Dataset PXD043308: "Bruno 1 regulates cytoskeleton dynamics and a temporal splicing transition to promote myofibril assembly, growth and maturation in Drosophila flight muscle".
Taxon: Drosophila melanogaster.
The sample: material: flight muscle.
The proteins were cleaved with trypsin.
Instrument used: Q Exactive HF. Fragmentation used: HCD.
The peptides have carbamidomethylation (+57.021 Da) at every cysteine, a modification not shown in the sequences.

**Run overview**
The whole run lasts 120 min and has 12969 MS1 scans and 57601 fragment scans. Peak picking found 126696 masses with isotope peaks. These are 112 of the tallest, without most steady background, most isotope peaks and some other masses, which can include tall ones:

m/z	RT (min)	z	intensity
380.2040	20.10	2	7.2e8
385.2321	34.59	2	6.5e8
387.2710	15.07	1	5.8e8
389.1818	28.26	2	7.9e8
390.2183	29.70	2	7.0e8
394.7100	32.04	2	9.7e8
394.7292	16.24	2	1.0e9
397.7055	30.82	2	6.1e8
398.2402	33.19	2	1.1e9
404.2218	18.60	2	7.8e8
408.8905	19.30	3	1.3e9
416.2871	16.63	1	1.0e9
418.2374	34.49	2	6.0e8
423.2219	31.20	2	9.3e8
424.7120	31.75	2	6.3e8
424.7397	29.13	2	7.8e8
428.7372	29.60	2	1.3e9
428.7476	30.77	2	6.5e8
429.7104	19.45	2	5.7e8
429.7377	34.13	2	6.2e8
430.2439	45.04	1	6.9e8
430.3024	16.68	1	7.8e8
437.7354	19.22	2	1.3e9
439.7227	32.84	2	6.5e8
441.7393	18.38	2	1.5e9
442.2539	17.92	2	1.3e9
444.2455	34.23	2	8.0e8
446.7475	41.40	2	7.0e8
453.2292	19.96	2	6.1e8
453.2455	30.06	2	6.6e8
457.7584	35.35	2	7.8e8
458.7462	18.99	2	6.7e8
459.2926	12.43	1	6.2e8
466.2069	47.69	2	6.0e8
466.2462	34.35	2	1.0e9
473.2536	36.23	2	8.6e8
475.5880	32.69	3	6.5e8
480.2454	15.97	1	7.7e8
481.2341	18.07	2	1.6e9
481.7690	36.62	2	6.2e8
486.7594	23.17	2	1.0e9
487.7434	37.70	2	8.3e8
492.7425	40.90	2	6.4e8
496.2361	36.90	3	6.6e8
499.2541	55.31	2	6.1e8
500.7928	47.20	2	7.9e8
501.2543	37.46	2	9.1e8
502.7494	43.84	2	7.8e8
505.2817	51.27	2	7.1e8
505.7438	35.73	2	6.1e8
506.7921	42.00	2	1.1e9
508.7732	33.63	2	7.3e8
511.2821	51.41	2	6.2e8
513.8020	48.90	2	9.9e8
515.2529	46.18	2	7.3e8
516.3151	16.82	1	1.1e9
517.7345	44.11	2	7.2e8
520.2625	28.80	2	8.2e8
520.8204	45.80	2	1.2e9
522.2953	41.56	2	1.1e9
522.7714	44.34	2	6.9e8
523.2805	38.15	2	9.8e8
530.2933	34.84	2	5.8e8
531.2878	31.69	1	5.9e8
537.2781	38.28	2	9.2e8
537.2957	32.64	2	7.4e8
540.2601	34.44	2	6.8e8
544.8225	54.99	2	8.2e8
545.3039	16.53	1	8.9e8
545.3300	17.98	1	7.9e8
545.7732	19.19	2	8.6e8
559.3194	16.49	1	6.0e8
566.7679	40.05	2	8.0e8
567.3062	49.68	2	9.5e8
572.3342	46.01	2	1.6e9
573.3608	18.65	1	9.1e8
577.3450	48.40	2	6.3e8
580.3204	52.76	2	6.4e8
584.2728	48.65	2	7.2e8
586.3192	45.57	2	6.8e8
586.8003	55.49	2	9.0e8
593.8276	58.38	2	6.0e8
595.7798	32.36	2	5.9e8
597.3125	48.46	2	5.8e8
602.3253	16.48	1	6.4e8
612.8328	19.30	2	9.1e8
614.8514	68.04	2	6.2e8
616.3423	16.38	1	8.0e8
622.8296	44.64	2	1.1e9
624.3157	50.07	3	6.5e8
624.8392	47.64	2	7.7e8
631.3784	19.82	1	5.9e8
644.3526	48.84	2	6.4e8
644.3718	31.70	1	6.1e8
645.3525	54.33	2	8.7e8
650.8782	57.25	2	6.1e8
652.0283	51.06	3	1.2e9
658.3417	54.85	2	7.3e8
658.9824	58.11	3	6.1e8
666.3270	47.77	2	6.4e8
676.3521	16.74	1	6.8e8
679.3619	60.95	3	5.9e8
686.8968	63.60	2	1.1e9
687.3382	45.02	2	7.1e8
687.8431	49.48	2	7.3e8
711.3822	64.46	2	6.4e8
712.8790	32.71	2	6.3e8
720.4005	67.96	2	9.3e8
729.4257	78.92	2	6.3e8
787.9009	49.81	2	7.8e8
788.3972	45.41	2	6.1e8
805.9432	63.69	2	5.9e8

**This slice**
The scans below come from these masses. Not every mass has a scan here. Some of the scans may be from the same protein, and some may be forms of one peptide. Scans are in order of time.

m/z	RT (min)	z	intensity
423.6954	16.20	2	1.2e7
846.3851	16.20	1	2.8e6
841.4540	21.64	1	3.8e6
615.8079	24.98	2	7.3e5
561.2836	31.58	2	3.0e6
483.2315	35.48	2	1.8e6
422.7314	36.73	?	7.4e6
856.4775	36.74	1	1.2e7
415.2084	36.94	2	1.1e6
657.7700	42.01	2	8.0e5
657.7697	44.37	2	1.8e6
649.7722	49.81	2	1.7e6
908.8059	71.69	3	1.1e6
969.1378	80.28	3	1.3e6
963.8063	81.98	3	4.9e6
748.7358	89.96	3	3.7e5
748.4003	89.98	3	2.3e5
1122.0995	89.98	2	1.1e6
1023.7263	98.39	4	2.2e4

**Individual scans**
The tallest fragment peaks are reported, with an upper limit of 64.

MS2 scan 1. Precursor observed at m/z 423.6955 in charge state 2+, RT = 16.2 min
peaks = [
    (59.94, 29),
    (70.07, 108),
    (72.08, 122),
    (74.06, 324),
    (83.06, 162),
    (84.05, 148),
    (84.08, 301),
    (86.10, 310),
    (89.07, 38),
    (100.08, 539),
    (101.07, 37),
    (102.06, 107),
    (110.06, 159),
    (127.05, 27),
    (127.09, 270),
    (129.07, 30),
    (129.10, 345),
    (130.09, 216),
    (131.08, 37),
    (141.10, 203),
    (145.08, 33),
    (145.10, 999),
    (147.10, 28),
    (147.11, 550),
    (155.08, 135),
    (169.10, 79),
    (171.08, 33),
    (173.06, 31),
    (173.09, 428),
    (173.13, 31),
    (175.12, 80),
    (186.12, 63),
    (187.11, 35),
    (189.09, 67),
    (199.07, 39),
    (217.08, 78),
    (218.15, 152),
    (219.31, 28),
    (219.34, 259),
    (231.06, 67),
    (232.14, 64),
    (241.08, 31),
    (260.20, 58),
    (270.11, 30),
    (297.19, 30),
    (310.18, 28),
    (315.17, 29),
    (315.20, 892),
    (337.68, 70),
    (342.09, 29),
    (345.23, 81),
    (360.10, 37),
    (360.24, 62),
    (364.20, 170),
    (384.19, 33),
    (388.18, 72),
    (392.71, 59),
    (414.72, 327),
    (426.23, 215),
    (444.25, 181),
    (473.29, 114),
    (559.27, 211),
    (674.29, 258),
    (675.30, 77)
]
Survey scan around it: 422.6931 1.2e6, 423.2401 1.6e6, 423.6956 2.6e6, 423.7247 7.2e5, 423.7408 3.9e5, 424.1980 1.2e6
Match: ATDDEPAK, probability 0.99
What each peak is: imm P = 70.07, imm T = 74.06, imm E-H2O = 84.05, imm K-NH3 = 84.08, imm E = 102.06, y1-H2O = 129.10, y1-NH3 = 130.09, int(PA-CO) = 141.10, a2 = 145.10, y1 = 147.11, b2-H2O = 155.08, int(PA) = 169.10, b2 = 173.09, int(TD-CO) = 189.09, int(TD-H2O) = 199.07, int(TD) = 217.08, y2 = 218.15, int(DD) = 231.06, b3-H2O = 270.11, y3-H2O = 297.19, y3 = 315.20, int(DDE-H2O) = 342.09, int(DDE) = 360.10, y7++ = 388.18, y4-H2O = 426.23, y4 = 444.25, y5 = 559.27

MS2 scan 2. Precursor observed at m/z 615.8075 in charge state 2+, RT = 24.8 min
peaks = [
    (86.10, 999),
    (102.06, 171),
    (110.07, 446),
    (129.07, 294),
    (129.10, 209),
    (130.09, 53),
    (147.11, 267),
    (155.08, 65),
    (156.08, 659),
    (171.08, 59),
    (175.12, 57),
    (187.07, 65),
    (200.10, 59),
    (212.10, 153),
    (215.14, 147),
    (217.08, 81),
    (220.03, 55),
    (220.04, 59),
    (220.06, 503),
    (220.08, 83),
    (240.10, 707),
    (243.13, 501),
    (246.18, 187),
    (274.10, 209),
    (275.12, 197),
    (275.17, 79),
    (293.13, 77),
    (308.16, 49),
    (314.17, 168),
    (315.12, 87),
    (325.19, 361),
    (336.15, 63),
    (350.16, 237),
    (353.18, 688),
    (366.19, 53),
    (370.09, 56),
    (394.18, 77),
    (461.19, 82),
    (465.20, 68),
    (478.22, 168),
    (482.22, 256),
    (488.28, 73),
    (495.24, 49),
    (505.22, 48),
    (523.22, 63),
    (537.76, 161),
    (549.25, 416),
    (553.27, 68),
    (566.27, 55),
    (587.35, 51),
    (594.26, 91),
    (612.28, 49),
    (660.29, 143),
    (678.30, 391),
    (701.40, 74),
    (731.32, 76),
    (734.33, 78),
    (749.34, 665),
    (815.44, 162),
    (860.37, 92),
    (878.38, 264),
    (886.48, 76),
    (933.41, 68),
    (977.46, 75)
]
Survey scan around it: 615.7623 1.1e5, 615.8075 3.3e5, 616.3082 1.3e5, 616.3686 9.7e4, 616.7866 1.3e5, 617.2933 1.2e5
Match: not identified

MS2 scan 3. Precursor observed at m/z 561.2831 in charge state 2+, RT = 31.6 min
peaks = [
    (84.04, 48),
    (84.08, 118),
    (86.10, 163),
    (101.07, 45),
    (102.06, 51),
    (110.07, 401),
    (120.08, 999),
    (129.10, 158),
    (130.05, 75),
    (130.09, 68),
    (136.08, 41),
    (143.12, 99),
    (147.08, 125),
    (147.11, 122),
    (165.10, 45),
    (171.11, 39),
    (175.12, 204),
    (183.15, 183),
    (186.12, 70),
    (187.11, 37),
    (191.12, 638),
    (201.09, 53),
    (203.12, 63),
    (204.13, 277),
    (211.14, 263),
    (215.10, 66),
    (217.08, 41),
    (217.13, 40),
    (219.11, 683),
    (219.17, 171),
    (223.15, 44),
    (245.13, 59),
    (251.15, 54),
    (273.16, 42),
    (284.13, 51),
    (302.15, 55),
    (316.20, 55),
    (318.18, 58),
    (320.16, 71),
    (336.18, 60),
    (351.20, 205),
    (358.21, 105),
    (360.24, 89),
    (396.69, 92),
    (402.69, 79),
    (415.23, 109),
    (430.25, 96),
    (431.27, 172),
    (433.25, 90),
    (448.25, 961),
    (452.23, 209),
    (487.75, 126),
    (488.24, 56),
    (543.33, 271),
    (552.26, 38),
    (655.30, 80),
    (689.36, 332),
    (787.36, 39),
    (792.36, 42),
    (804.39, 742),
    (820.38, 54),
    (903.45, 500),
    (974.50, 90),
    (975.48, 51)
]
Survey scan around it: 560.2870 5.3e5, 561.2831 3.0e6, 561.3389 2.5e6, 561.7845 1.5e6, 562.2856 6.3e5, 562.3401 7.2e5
Match: FAVDEEAGKR, probability 0.99
What each peak is: imm E-H2O = 84.04, imm K-NH3 = 84.08, imm E = 102.06, imm F = 120.08, int(AV-CO) = 143.12, int(AV) = 171.11, y1 = 175.12, int(GK) = 186.12, int(VD-CO) = 187.11, a2 = 191.12, int(EA) = 201.09, int(VD) = 215.10, b2 = 219.11, b3 = 318.18, y6-H2O++ = 336.18, y3 = 360.24, y7++ = 402.69, y4 = 431.27, y8++ = 452.23, y9++ = 487.75, y6 = 689.36, y7-NH3 = 787.36, y7 = 804.39, y8 = 903.45, y9 = 974.50

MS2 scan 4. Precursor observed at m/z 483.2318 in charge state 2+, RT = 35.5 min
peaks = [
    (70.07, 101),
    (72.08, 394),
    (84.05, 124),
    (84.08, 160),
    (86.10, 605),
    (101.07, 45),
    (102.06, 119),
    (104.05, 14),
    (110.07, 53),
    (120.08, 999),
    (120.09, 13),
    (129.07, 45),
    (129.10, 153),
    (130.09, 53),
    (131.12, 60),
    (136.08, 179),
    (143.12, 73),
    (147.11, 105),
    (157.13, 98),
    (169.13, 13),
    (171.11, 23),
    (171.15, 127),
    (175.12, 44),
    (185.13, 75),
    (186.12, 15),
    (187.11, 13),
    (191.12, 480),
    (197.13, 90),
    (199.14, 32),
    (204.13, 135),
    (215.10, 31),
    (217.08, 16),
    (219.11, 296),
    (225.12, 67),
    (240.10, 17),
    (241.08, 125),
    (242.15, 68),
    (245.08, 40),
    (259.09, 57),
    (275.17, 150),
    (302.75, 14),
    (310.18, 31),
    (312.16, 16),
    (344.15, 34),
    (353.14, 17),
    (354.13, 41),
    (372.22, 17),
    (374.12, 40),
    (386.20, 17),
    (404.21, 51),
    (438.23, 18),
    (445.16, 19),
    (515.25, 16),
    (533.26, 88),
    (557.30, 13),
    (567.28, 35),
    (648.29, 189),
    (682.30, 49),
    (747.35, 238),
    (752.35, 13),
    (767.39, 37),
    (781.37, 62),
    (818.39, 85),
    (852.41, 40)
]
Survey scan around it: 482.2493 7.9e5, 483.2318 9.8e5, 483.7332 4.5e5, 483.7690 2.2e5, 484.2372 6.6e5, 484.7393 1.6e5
Compared with scan 3, the neutral mass is about 156.10 Da lighter. The peaks in common include that scan's b2. Shifted by that mass: scan 3's y3 to 204.13 (y2 here), y4 to 275.17 (y3 here), y6 to 533.26 (y5 here), y7 to 648.29 (y6 here), y8 to 747.35 (y7 here).
Match: FAVDEEAGK, probability 0.99
What each peak is: imm V = 72.08, imm E-H2O = 84.05, imm K-NH3 = 84.08, int(AG-CO) = 101.07, imm E = 102.06, imm F = 120.08, int(AG) = 129.07, y1-H2O = 129.10, y1-NH3 = 130.09, int(AV-CO) = 143.12, y1 = 147.11, int(AV) = 171.11, y2-H2O = 186.12, y2-NH3 = 187.11, a2 = 191.12, y2 = 204.13, int(VD) = 215.10, int(DE-CO) = 217.08, b2 = 219.11, int(EE-H2O) = 241.08, int(DE) = 245.08, int(EE) = 259.09, y3 = 275.17, int(VDE) = 344.15, int(DEE) = 374.12, y4-H2O = 386.20, y4 = 404.21, int(DEEA) = 445.16, y5-H2O = 515.25, y5 = 533.26, y6 = 648.29, y7 = 747.35, y8 = 818.39

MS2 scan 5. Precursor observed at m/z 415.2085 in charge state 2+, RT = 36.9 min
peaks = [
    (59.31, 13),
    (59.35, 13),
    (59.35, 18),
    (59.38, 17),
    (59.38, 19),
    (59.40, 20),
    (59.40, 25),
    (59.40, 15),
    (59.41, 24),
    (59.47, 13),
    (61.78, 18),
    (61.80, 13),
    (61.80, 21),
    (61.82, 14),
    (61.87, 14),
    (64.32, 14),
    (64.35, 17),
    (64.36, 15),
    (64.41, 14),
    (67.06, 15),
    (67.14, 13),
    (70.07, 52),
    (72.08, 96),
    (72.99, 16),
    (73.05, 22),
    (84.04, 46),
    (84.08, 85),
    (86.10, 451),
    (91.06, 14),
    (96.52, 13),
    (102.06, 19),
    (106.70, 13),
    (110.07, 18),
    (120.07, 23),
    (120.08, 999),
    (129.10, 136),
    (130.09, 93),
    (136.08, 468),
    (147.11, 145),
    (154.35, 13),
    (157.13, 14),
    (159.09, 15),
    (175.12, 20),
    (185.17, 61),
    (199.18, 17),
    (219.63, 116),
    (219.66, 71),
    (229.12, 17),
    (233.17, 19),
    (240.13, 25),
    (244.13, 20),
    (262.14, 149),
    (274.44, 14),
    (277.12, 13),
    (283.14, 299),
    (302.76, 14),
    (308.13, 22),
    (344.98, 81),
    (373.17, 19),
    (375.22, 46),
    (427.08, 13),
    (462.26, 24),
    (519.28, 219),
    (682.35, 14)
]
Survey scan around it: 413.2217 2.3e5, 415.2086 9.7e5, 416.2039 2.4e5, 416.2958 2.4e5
Match: FYGSLDK, probability 0.99
What each peak is: imm K-NH3 = 84.08, imm L/I = 86.10, imm F = 120.08, y1-H2O = 129.10, y1-NH3 = 130.09, imm Y = 136.08, y1 = 147.11, int(LD) = 229.12, y2-H2O = 244.13, y2 = 262.14, a2 = 283.14, int(YGS) = 308.13, int(GSLD) = 373.17, y3 = 375.22, y4 = 462.26, y5 = 519.28, y6 = 682.35

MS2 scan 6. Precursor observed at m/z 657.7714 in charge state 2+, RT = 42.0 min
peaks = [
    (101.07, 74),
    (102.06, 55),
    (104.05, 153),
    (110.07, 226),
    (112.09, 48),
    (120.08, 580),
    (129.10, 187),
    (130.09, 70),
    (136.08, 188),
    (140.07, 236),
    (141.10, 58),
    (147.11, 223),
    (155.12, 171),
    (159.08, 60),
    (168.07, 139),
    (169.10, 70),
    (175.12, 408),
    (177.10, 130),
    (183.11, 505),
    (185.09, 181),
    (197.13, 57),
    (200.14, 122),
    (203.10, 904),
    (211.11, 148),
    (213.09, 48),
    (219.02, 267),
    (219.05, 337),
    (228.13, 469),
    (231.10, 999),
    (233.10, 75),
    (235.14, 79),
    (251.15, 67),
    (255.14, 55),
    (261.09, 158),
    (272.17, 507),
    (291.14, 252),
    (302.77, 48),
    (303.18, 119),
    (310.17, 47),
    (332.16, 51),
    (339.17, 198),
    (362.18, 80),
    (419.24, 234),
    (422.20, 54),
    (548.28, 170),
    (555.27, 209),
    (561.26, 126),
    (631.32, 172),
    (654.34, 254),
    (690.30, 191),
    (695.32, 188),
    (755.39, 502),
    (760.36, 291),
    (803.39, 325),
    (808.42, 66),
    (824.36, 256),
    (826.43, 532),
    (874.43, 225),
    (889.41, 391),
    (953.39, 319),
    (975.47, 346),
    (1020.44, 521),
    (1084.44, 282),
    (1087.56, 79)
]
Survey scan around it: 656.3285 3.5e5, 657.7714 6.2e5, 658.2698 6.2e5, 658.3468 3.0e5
Match: TEMEEM[+15.9949]EFPR, probability 0.99
What each peak is: imm E = 102.06, imm M = 104.05, imm R-NH3 = 112.09, imm F = 120.08, y1 = 175.12, a2 = 203.10, b2-H2O = 213.09, b2 = 231.10, y2-NH3 = 255.14, y2 = 272.17, y3 = 419.24, y4 = 548.28, y5-CH4SO = 631.32, y5 = 695.32, y6-CH4SO = 760.36, y6 = 824.36, y7-CH4SO = 889.41, y7 = 953.39, y8-CH4SO = 1020.44, y8 = 1084.44

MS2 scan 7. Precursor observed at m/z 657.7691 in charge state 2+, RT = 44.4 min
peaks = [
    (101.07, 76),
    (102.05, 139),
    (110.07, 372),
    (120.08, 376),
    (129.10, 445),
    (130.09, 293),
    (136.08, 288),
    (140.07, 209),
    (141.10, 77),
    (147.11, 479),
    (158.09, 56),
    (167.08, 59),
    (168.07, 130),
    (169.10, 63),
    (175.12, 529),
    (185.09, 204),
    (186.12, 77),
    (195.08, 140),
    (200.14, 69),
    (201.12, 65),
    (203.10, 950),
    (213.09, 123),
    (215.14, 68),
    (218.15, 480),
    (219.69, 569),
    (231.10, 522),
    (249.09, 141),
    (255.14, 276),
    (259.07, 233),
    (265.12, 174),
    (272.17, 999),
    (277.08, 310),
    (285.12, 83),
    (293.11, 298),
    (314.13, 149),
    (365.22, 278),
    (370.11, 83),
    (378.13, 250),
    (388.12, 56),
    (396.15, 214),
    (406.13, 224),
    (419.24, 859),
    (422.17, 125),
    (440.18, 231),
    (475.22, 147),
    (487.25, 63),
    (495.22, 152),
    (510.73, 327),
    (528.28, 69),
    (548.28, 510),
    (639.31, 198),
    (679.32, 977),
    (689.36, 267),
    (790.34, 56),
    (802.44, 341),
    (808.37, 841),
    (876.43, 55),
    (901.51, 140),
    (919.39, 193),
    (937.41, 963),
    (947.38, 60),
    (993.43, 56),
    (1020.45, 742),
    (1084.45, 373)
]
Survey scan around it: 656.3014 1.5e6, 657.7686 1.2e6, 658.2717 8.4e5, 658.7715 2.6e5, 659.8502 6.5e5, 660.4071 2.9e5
The same precursor as scan 6, but 2 min later. A modification may sit on another residue here, which would move the fragments between the two sites. Shared peaks include scan 6's b2, y1, y2, y3, y4 and y8.
Match: TEM[+15.9949]EEMEFPR, probability 0.99
What each peak is: imm E = 102.05, imm F = 120.08, y1-NH3 = 158.09, y1 = 175.12, a2 = 203.10, b2-H2O = 213.09, b2 = 231.10, int(EM[+15.9949]-CO) = 249.09, y2-NH3 = 255.14, y2 = 272.17, int(EM[+15.9949]) = 277.08, b3-CH4SO = 314.13, b3 = 378.13, int(EM[+15.9949]E-H2O) = 388.12, int(EM[+15.9949]E) = 406.13, y3 = 419.24, y4 = 548.28, y5 = 679.32, y6 = 808.37, y7-H2O = 919.39, y7 = 937.41, y8-CH4SO = 1020.45, y8 = 1084.45

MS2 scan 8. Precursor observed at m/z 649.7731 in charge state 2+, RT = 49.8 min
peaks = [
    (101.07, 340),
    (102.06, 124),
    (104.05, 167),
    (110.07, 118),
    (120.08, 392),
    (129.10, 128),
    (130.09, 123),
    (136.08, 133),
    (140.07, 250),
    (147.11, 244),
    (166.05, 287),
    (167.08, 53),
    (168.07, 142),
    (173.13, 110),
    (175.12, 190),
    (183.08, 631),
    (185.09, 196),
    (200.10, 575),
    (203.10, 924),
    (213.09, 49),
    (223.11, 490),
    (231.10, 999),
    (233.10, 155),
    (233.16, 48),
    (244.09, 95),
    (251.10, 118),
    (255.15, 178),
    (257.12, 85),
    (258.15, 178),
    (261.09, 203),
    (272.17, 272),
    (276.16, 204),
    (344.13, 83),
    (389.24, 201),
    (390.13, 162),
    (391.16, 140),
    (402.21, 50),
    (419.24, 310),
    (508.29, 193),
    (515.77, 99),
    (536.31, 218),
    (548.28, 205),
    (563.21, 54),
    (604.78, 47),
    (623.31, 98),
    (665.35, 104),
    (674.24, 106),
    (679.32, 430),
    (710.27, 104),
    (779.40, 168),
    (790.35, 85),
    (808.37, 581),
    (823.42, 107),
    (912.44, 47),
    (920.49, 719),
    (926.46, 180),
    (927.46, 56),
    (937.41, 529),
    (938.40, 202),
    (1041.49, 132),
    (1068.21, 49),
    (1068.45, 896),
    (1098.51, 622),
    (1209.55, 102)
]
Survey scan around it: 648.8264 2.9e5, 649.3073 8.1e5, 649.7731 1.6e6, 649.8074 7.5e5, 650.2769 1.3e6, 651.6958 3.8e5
Compared with scan 7, this peptide measures about 15.99 Da lighter. Shared peaks include that scan's b2, y1, y2, y3, y4, y5, y6 and y7. Shifted by that mass: scan 7's y8 to 1068.45.
Match: TEMEEMEFPR, probability 0.99
What each peak is: imm E = 102.06, imm M = 104.05, imm F = 120.08, y1 = 175.12, a2 = 203.10, b2-H2O = 213.09, b2 = 231.10, int(EM-CO) = 233.10, y2-NH3 = 255.15, int(EM) = 261.09, y2 = 272.17, b3-H2O = 344.13, int(EME) = 390.13, y3-NH3 = 402.21, y3 = 419.24, y4 = 548.28, y5 = 679.32, y6-H2O = 790.35, y6 = 808.37, y7 = 937.41, y8 = 1068.45
Further peaks fit a co-eluting peptide: AQGDFNEFIEK, charge 2, m/z 649.31; its peaks: y1 = 147.11, b2 = 200.10, b3 = 257.12, y2 = 276.16, y3 = 389.24, y4 = 536.31, y5 = 665.35, y6 = 779.40, y7 = 926.46, y8 = 1041.49, y9 = 1098.51

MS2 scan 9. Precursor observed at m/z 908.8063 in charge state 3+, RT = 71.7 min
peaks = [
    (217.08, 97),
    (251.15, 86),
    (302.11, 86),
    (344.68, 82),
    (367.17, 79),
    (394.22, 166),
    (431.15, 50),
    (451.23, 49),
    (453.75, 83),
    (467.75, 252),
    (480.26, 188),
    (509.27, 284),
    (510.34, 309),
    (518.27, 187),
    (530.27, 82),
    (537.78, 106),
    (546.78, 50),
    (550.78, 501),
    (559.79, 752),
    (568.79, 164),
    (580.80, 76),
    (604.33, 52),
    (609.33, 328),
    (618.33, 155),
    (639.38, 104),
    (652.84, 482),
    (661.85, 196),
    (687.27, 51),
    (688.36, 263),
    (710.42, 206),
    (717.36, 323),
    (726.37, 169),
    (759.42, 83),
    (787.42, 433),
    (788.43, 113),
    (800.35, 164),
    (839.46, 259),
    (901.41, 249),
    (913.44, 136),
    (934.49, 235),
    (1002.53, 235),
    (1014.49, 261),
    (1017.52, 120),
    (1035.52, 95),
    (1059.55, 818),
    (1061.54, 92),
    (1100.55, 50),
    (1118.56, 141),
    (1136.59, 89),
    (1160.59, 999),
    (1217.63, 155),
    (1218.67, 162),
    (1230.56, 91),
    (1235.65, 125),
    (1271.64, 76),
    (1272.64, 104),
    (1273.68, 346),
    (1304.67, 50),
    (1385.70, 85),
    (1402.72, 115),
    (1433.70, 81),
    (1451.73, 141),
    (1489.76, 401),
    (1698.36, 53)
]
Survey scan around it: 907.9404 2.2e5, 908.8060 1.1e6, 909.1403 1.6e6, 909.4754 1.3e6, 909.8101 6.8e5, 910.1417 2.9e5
Match: GATHLAHVFTTVSEITGYEAEHLLK, probability 0.99
What each peak is: int(SE) = 217.08, int(HL) = 251.15, b7++ = 344.68, b4 = 367.17, b8++ = 394.22, int(AEHL) = 451.23, b9++ = 467.75, b5 = 480.26, b10-H2O++ = 509.27, y4 = 510.34, b10++ = 518.27, y9++ = 530.27, b11-H2O++ = 559.79, b11++ = 568.79, y10++ = 580.80, b12-H2O++ = 609.33, b12++ = 618.33, y5 = 639.38, b13-H2O++ = 652.84, b13++ = 661.85, b7 = 688.36, y6 = 710.42, b14-H2O++ = 717.36, b14++ = 726.37, a8 = 759.42, b8 = 787.42, y7 = 839.46, b9 = 934.49, y8 = 1002.53, b10-H2O = 1017.52, b10 = 1035.52, y9 = 1059.55, b11-H2O = 1118.56, b11 = 1136.59, y10 = 1160.59, b12-H2O = 1217.63, b12 = 1235.65, y11 = 1273.68, b13-H2O = 1304.67, y12-NH3 = 1385.70, y12 = 1402.72, b14-H2O = 1433.70, b14 = 1451.73, y13 = 1489.76

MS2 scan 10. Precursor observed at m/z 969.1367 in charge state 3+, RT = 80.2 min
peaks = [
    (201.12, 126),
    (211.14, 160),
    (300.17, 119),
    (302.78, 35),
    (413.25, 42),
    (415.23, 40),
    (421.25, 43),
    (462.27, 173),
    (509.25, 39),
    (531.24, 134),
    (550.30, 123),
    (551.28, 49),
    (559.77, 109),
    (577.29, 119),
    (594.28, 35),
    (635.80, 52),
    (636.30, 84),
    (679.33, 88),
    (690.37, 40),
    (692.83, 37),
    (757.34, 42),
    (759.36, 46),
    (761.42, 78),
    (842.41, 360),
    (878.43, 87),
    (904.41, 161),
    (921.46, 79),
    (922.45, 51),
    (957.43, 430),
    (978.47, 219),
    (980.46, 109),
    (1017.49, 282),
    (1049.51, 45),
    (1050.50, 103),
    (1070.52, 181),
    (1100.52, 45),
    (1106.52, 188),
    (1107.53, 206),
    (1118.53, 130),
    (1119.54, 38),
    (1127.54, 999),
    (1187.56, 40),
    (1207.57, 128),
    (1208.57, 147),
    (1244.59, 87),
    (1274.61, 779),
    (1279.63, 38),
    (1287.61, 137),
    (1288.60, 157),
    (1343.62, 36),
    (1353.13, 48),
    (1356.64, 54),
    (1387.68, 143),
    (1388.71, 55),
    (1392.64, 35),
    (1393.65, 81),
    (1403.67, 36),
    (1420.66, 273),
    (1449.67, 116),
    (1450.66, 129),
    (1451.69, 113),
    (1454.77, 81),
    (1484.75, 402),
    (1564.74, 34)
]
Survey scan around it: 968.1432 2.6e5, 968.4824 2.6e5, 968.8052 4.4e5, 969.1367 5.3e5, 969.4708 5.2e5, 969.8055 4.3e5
Match: M[+15.9949]VFHPEFLTSTNPLFGIDYEEFVR as its M+1 isotope, probability 0.99
What each peak is: int(PL) = 211.14, int(PLFG) = 415.23, y3 = 421.25, b8++ = 509.25, b4 = 531.24, y4 = 550.30, b9++ = 559.77, b10-H2O++ = 594.28, y5 = 679.33, b6 = 757.34, b13++ = 759.36, y6 = 842.41, b7 = 904.41, y7 = 957.43, b8 = 1017.49, y8 = 1070.52, b9-H2O = 1100.52, b9 = 1118.53, y9 = 1127.54, b10-H2O = 1187.56, y10 = 1274.61, b11-H2O = 1288.60, b23-H2O++ = 1356.64, y11 = 1387.68, b12 = 1420.66, y12 = 1484.75

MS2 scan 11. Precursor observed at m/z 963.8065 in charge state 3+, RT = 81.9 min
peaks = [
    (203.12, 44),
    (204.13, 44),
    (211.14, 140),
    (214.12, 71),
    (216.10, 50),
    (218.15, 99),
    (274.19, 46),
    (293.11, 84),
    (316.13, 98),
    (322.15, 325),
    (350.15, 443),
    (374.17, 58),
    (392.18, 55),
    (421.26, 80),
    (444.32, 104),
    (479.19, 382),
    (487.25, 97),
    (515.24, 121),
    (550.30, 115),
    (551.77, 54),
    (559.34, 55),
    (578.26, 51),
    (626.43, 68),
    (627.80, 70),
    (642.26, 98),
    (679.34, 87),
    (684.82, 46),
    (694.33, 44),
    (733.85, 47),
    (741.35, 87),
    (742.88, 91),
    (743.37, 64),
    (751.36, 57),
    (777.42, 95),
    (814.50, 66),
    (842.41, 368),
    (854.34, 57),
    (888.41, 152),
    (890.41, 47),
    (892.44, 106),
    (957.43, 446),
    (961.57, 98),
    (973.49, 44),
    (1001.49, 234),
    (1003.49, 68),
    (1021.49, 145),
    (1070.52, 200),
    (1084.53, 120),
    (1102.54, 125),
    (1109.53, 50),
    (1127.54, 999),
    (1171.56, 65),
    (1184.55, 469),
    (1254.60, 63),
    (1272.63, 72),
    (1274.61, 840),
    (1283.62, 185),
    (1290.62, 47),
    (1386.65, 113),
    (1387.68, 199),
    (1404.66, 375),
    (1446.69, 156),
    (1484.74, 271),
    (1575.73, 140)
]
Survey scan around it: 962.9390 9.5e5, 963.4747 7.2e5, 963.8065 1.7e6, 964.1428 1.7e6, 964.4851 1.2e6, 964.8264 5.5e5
Match: MVFHPEFLTSTNPLFGIDYEEFVR as its M+1 isotope, probability 0.99
What each peak is: a2 = 203.12, int(PL) = 211.14, int(TN) = 216.10, y2 = 274.19, int(YE) = 293.11, int(PEF) = 374.17, int(IDY) = 392.18, y3 = 421.26, a4 = 487.25, b4 = 515.24, y4 = 550.30, b9++ = 551.77, y5 = 679.34, y12++ = 742.88, b13++ = 751.36, y6 = 842.41, b7 = 888.41, y7 = 957.43, a8 = 973.49, b8 = 1001.49, y8 = 1070.52, b9-H2O = 1084.53, b9 = 1102.54, y9-H2O = 1109.53, y9 = 1127.54, b10-H2O = 1171.56, y10 = 1274.61, b11 = 1290.62, b12-H2O = 1386.65, b12 = 1404.66, y12 = 1484.74

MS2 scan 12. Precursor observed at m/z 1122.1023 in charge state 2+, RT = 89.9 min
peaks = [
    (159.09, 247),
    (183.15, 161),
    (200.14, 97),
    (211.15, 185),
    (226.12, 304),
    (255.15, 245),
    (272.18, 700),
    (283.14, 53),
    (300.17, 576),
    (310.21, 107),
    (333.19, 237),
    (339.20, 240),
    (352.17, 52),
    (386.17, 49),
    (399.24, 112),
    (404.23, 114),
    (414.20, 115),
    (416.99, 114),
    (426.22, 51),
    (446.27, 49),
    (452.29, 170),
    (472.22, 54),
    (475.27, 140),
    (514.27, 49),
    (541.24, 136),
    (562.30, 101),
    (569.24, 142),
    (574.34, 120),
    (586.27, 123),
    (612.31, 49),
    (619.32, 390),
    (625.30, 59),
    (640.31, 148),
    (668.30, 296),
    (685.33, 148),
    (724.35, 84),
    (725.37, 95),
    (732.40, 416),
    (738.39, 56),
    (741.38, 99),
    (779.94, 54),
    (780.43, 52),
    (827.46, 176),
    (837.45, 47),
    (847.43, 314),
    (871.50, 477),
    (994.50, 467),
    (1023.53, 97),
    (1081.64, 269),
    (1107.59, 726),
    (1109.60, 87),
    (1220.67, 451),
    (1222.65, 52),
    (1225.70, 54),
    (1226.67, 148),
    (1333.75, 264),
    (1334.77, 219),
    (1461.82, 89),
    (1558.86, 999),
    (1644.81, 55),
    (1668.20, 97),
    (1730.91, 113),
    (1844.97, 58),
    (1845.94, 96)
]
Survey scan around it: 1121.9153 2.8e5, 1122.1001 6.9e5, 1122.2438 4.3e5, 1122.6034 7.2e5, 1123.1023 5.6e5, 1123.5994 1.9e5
Match: WLVDGNPQLILFDIGSAAWK, probability 0.99
What each peak is: imm W = 159.09, int(PQ) = 226.12, a2 = 272.18, b2 = 300.17, y2 = 333.19, int(PQL) = 339.20, int(VDGN) = 386.17, b3 = 399.24, y3 = 404.23, int(PQLI) = 452.29, y4 = 475.27, b4 = 514.27, y5 = 562.30, y6 = 619.32, b6-NH3 = 668.30, b6 = 685.33, y7 = 732.40, y14++ = 779.94, y8 = 847.43, y9 = 994.50, b9 = 1023.53, y10 = 1107.59, y11 = 1220.67, y12 = 1333.75, y13 = 1461.82, y14 = 1558.86, y17 = 1844.97

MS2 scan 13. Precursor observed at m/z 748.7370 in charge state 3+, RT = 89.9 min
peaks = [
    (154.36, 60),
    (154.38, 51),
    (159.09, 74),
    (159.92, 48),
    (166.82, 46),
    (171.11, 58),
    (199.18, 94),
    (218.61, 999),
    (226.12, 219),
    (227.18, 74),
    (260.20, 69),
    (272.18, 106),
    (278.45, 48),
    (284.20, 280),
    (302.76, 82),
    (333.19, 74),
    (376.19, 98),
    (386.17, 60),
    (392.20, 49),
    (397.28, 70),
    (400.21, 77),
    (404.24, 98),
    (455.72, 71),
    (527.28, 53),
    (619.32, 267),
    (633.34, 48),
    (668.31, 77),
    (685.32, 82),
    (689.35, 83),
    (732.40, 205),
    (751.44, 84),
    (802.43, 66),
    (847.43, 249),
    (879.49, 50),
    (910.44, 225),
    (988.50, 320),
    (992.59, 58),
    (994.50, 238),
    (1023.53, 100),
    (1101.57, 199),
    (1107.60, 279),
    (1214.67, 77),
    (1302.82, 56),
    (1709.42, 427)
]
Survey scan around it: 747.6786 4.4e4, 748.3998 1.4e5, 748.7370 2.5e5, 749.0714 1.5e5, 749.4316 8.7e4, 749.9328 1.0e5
Match: WLVDGNPQLILFDIGSAAWK as its M+1 isotope, probability 0.90
What each peak is: imm W = 159.09, a2 = 272.18, y2 = 333.19, int(LFD) = 376.19, y6 = 619.32, b6-NH3 = 668.31, b6 = 685.32, y7 = 732.40, y8 = 847.43, b8 = 910.44, y9 = 994.50, b9 = 1023.53, y10 = 1107.60

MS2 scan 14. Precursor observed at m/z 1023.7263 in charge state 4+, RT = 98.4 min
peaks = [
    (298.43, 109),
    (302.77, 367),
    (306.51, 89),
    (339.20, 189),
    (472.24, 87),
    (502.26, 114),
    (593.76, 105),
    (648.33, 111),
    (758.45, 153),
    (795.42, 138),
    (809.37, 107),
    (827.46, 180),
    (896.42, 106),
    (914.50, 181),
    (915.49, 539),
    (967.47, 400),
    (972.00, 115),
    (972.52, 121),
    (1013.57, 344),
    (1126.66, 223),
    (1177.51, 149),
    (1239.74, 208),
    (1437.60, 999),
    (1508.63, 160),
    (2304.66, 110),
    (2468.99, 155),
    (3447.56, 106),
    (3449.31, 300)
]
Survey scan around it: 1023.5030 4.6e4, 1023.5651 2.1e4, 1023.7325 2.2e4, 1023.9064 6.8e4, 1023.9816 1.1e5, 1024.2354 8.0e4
Match: unidentified

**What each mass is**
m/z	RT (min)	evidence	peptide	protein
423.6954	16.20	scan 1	ATDDEPAK	RpL17
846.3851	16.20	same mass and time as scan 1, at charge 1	ATDDEPAK	RpL17
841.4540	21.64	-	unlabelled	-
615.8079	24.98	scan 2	unlabelled	-
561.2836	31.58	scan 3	FAVDEEAGKR	Glys
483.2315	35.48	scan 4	FAVDEEAGK	Glys
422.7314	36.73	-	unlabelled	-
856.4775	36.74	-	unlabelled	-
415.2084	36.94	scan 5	FYGSLDK	Lsp2
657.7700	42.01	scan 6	TEMEEM[+15.9949]EFPR	Glys
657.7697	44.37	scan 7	TEM[+15.9949]EEMEFPR	Glys
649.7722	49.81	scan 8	TEMEEMEFPR	Glys
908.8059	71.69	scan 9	GATHLAHVFTTVSEITGYEAEHLLK	Glys
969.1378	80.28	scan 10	M[+15.9949]VFHPEFLTSTNPLFGIDYEEFVR as its M+1 isotope	Glys
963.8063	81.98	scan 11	MVFHPEFLTSTNPLFGIDYEEFVR as its M+1 isotope	Glys
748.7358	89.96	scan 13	WLVDGNPQLILFDIGSAAWK as its M+1 isotope	Glys
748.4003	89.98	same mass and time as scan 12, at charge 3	WLVDGNPQLILFDIGSAAWK	Glys
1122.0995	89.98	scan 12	WLVDGNPQLILFDIGSAAWK	Glys
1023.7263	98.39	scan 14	unlabelled	-

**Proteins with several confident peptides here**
- Scans 3, 4, 6, 7, 8, 9, 10, 11, 12 and 13: 6 peptides of Glycogen [starch] synthase (Glys, Q9VFC8). These scans cover residues 97-106, 129-148, 258-267, 278-302 and 506-529 of its 709 residues.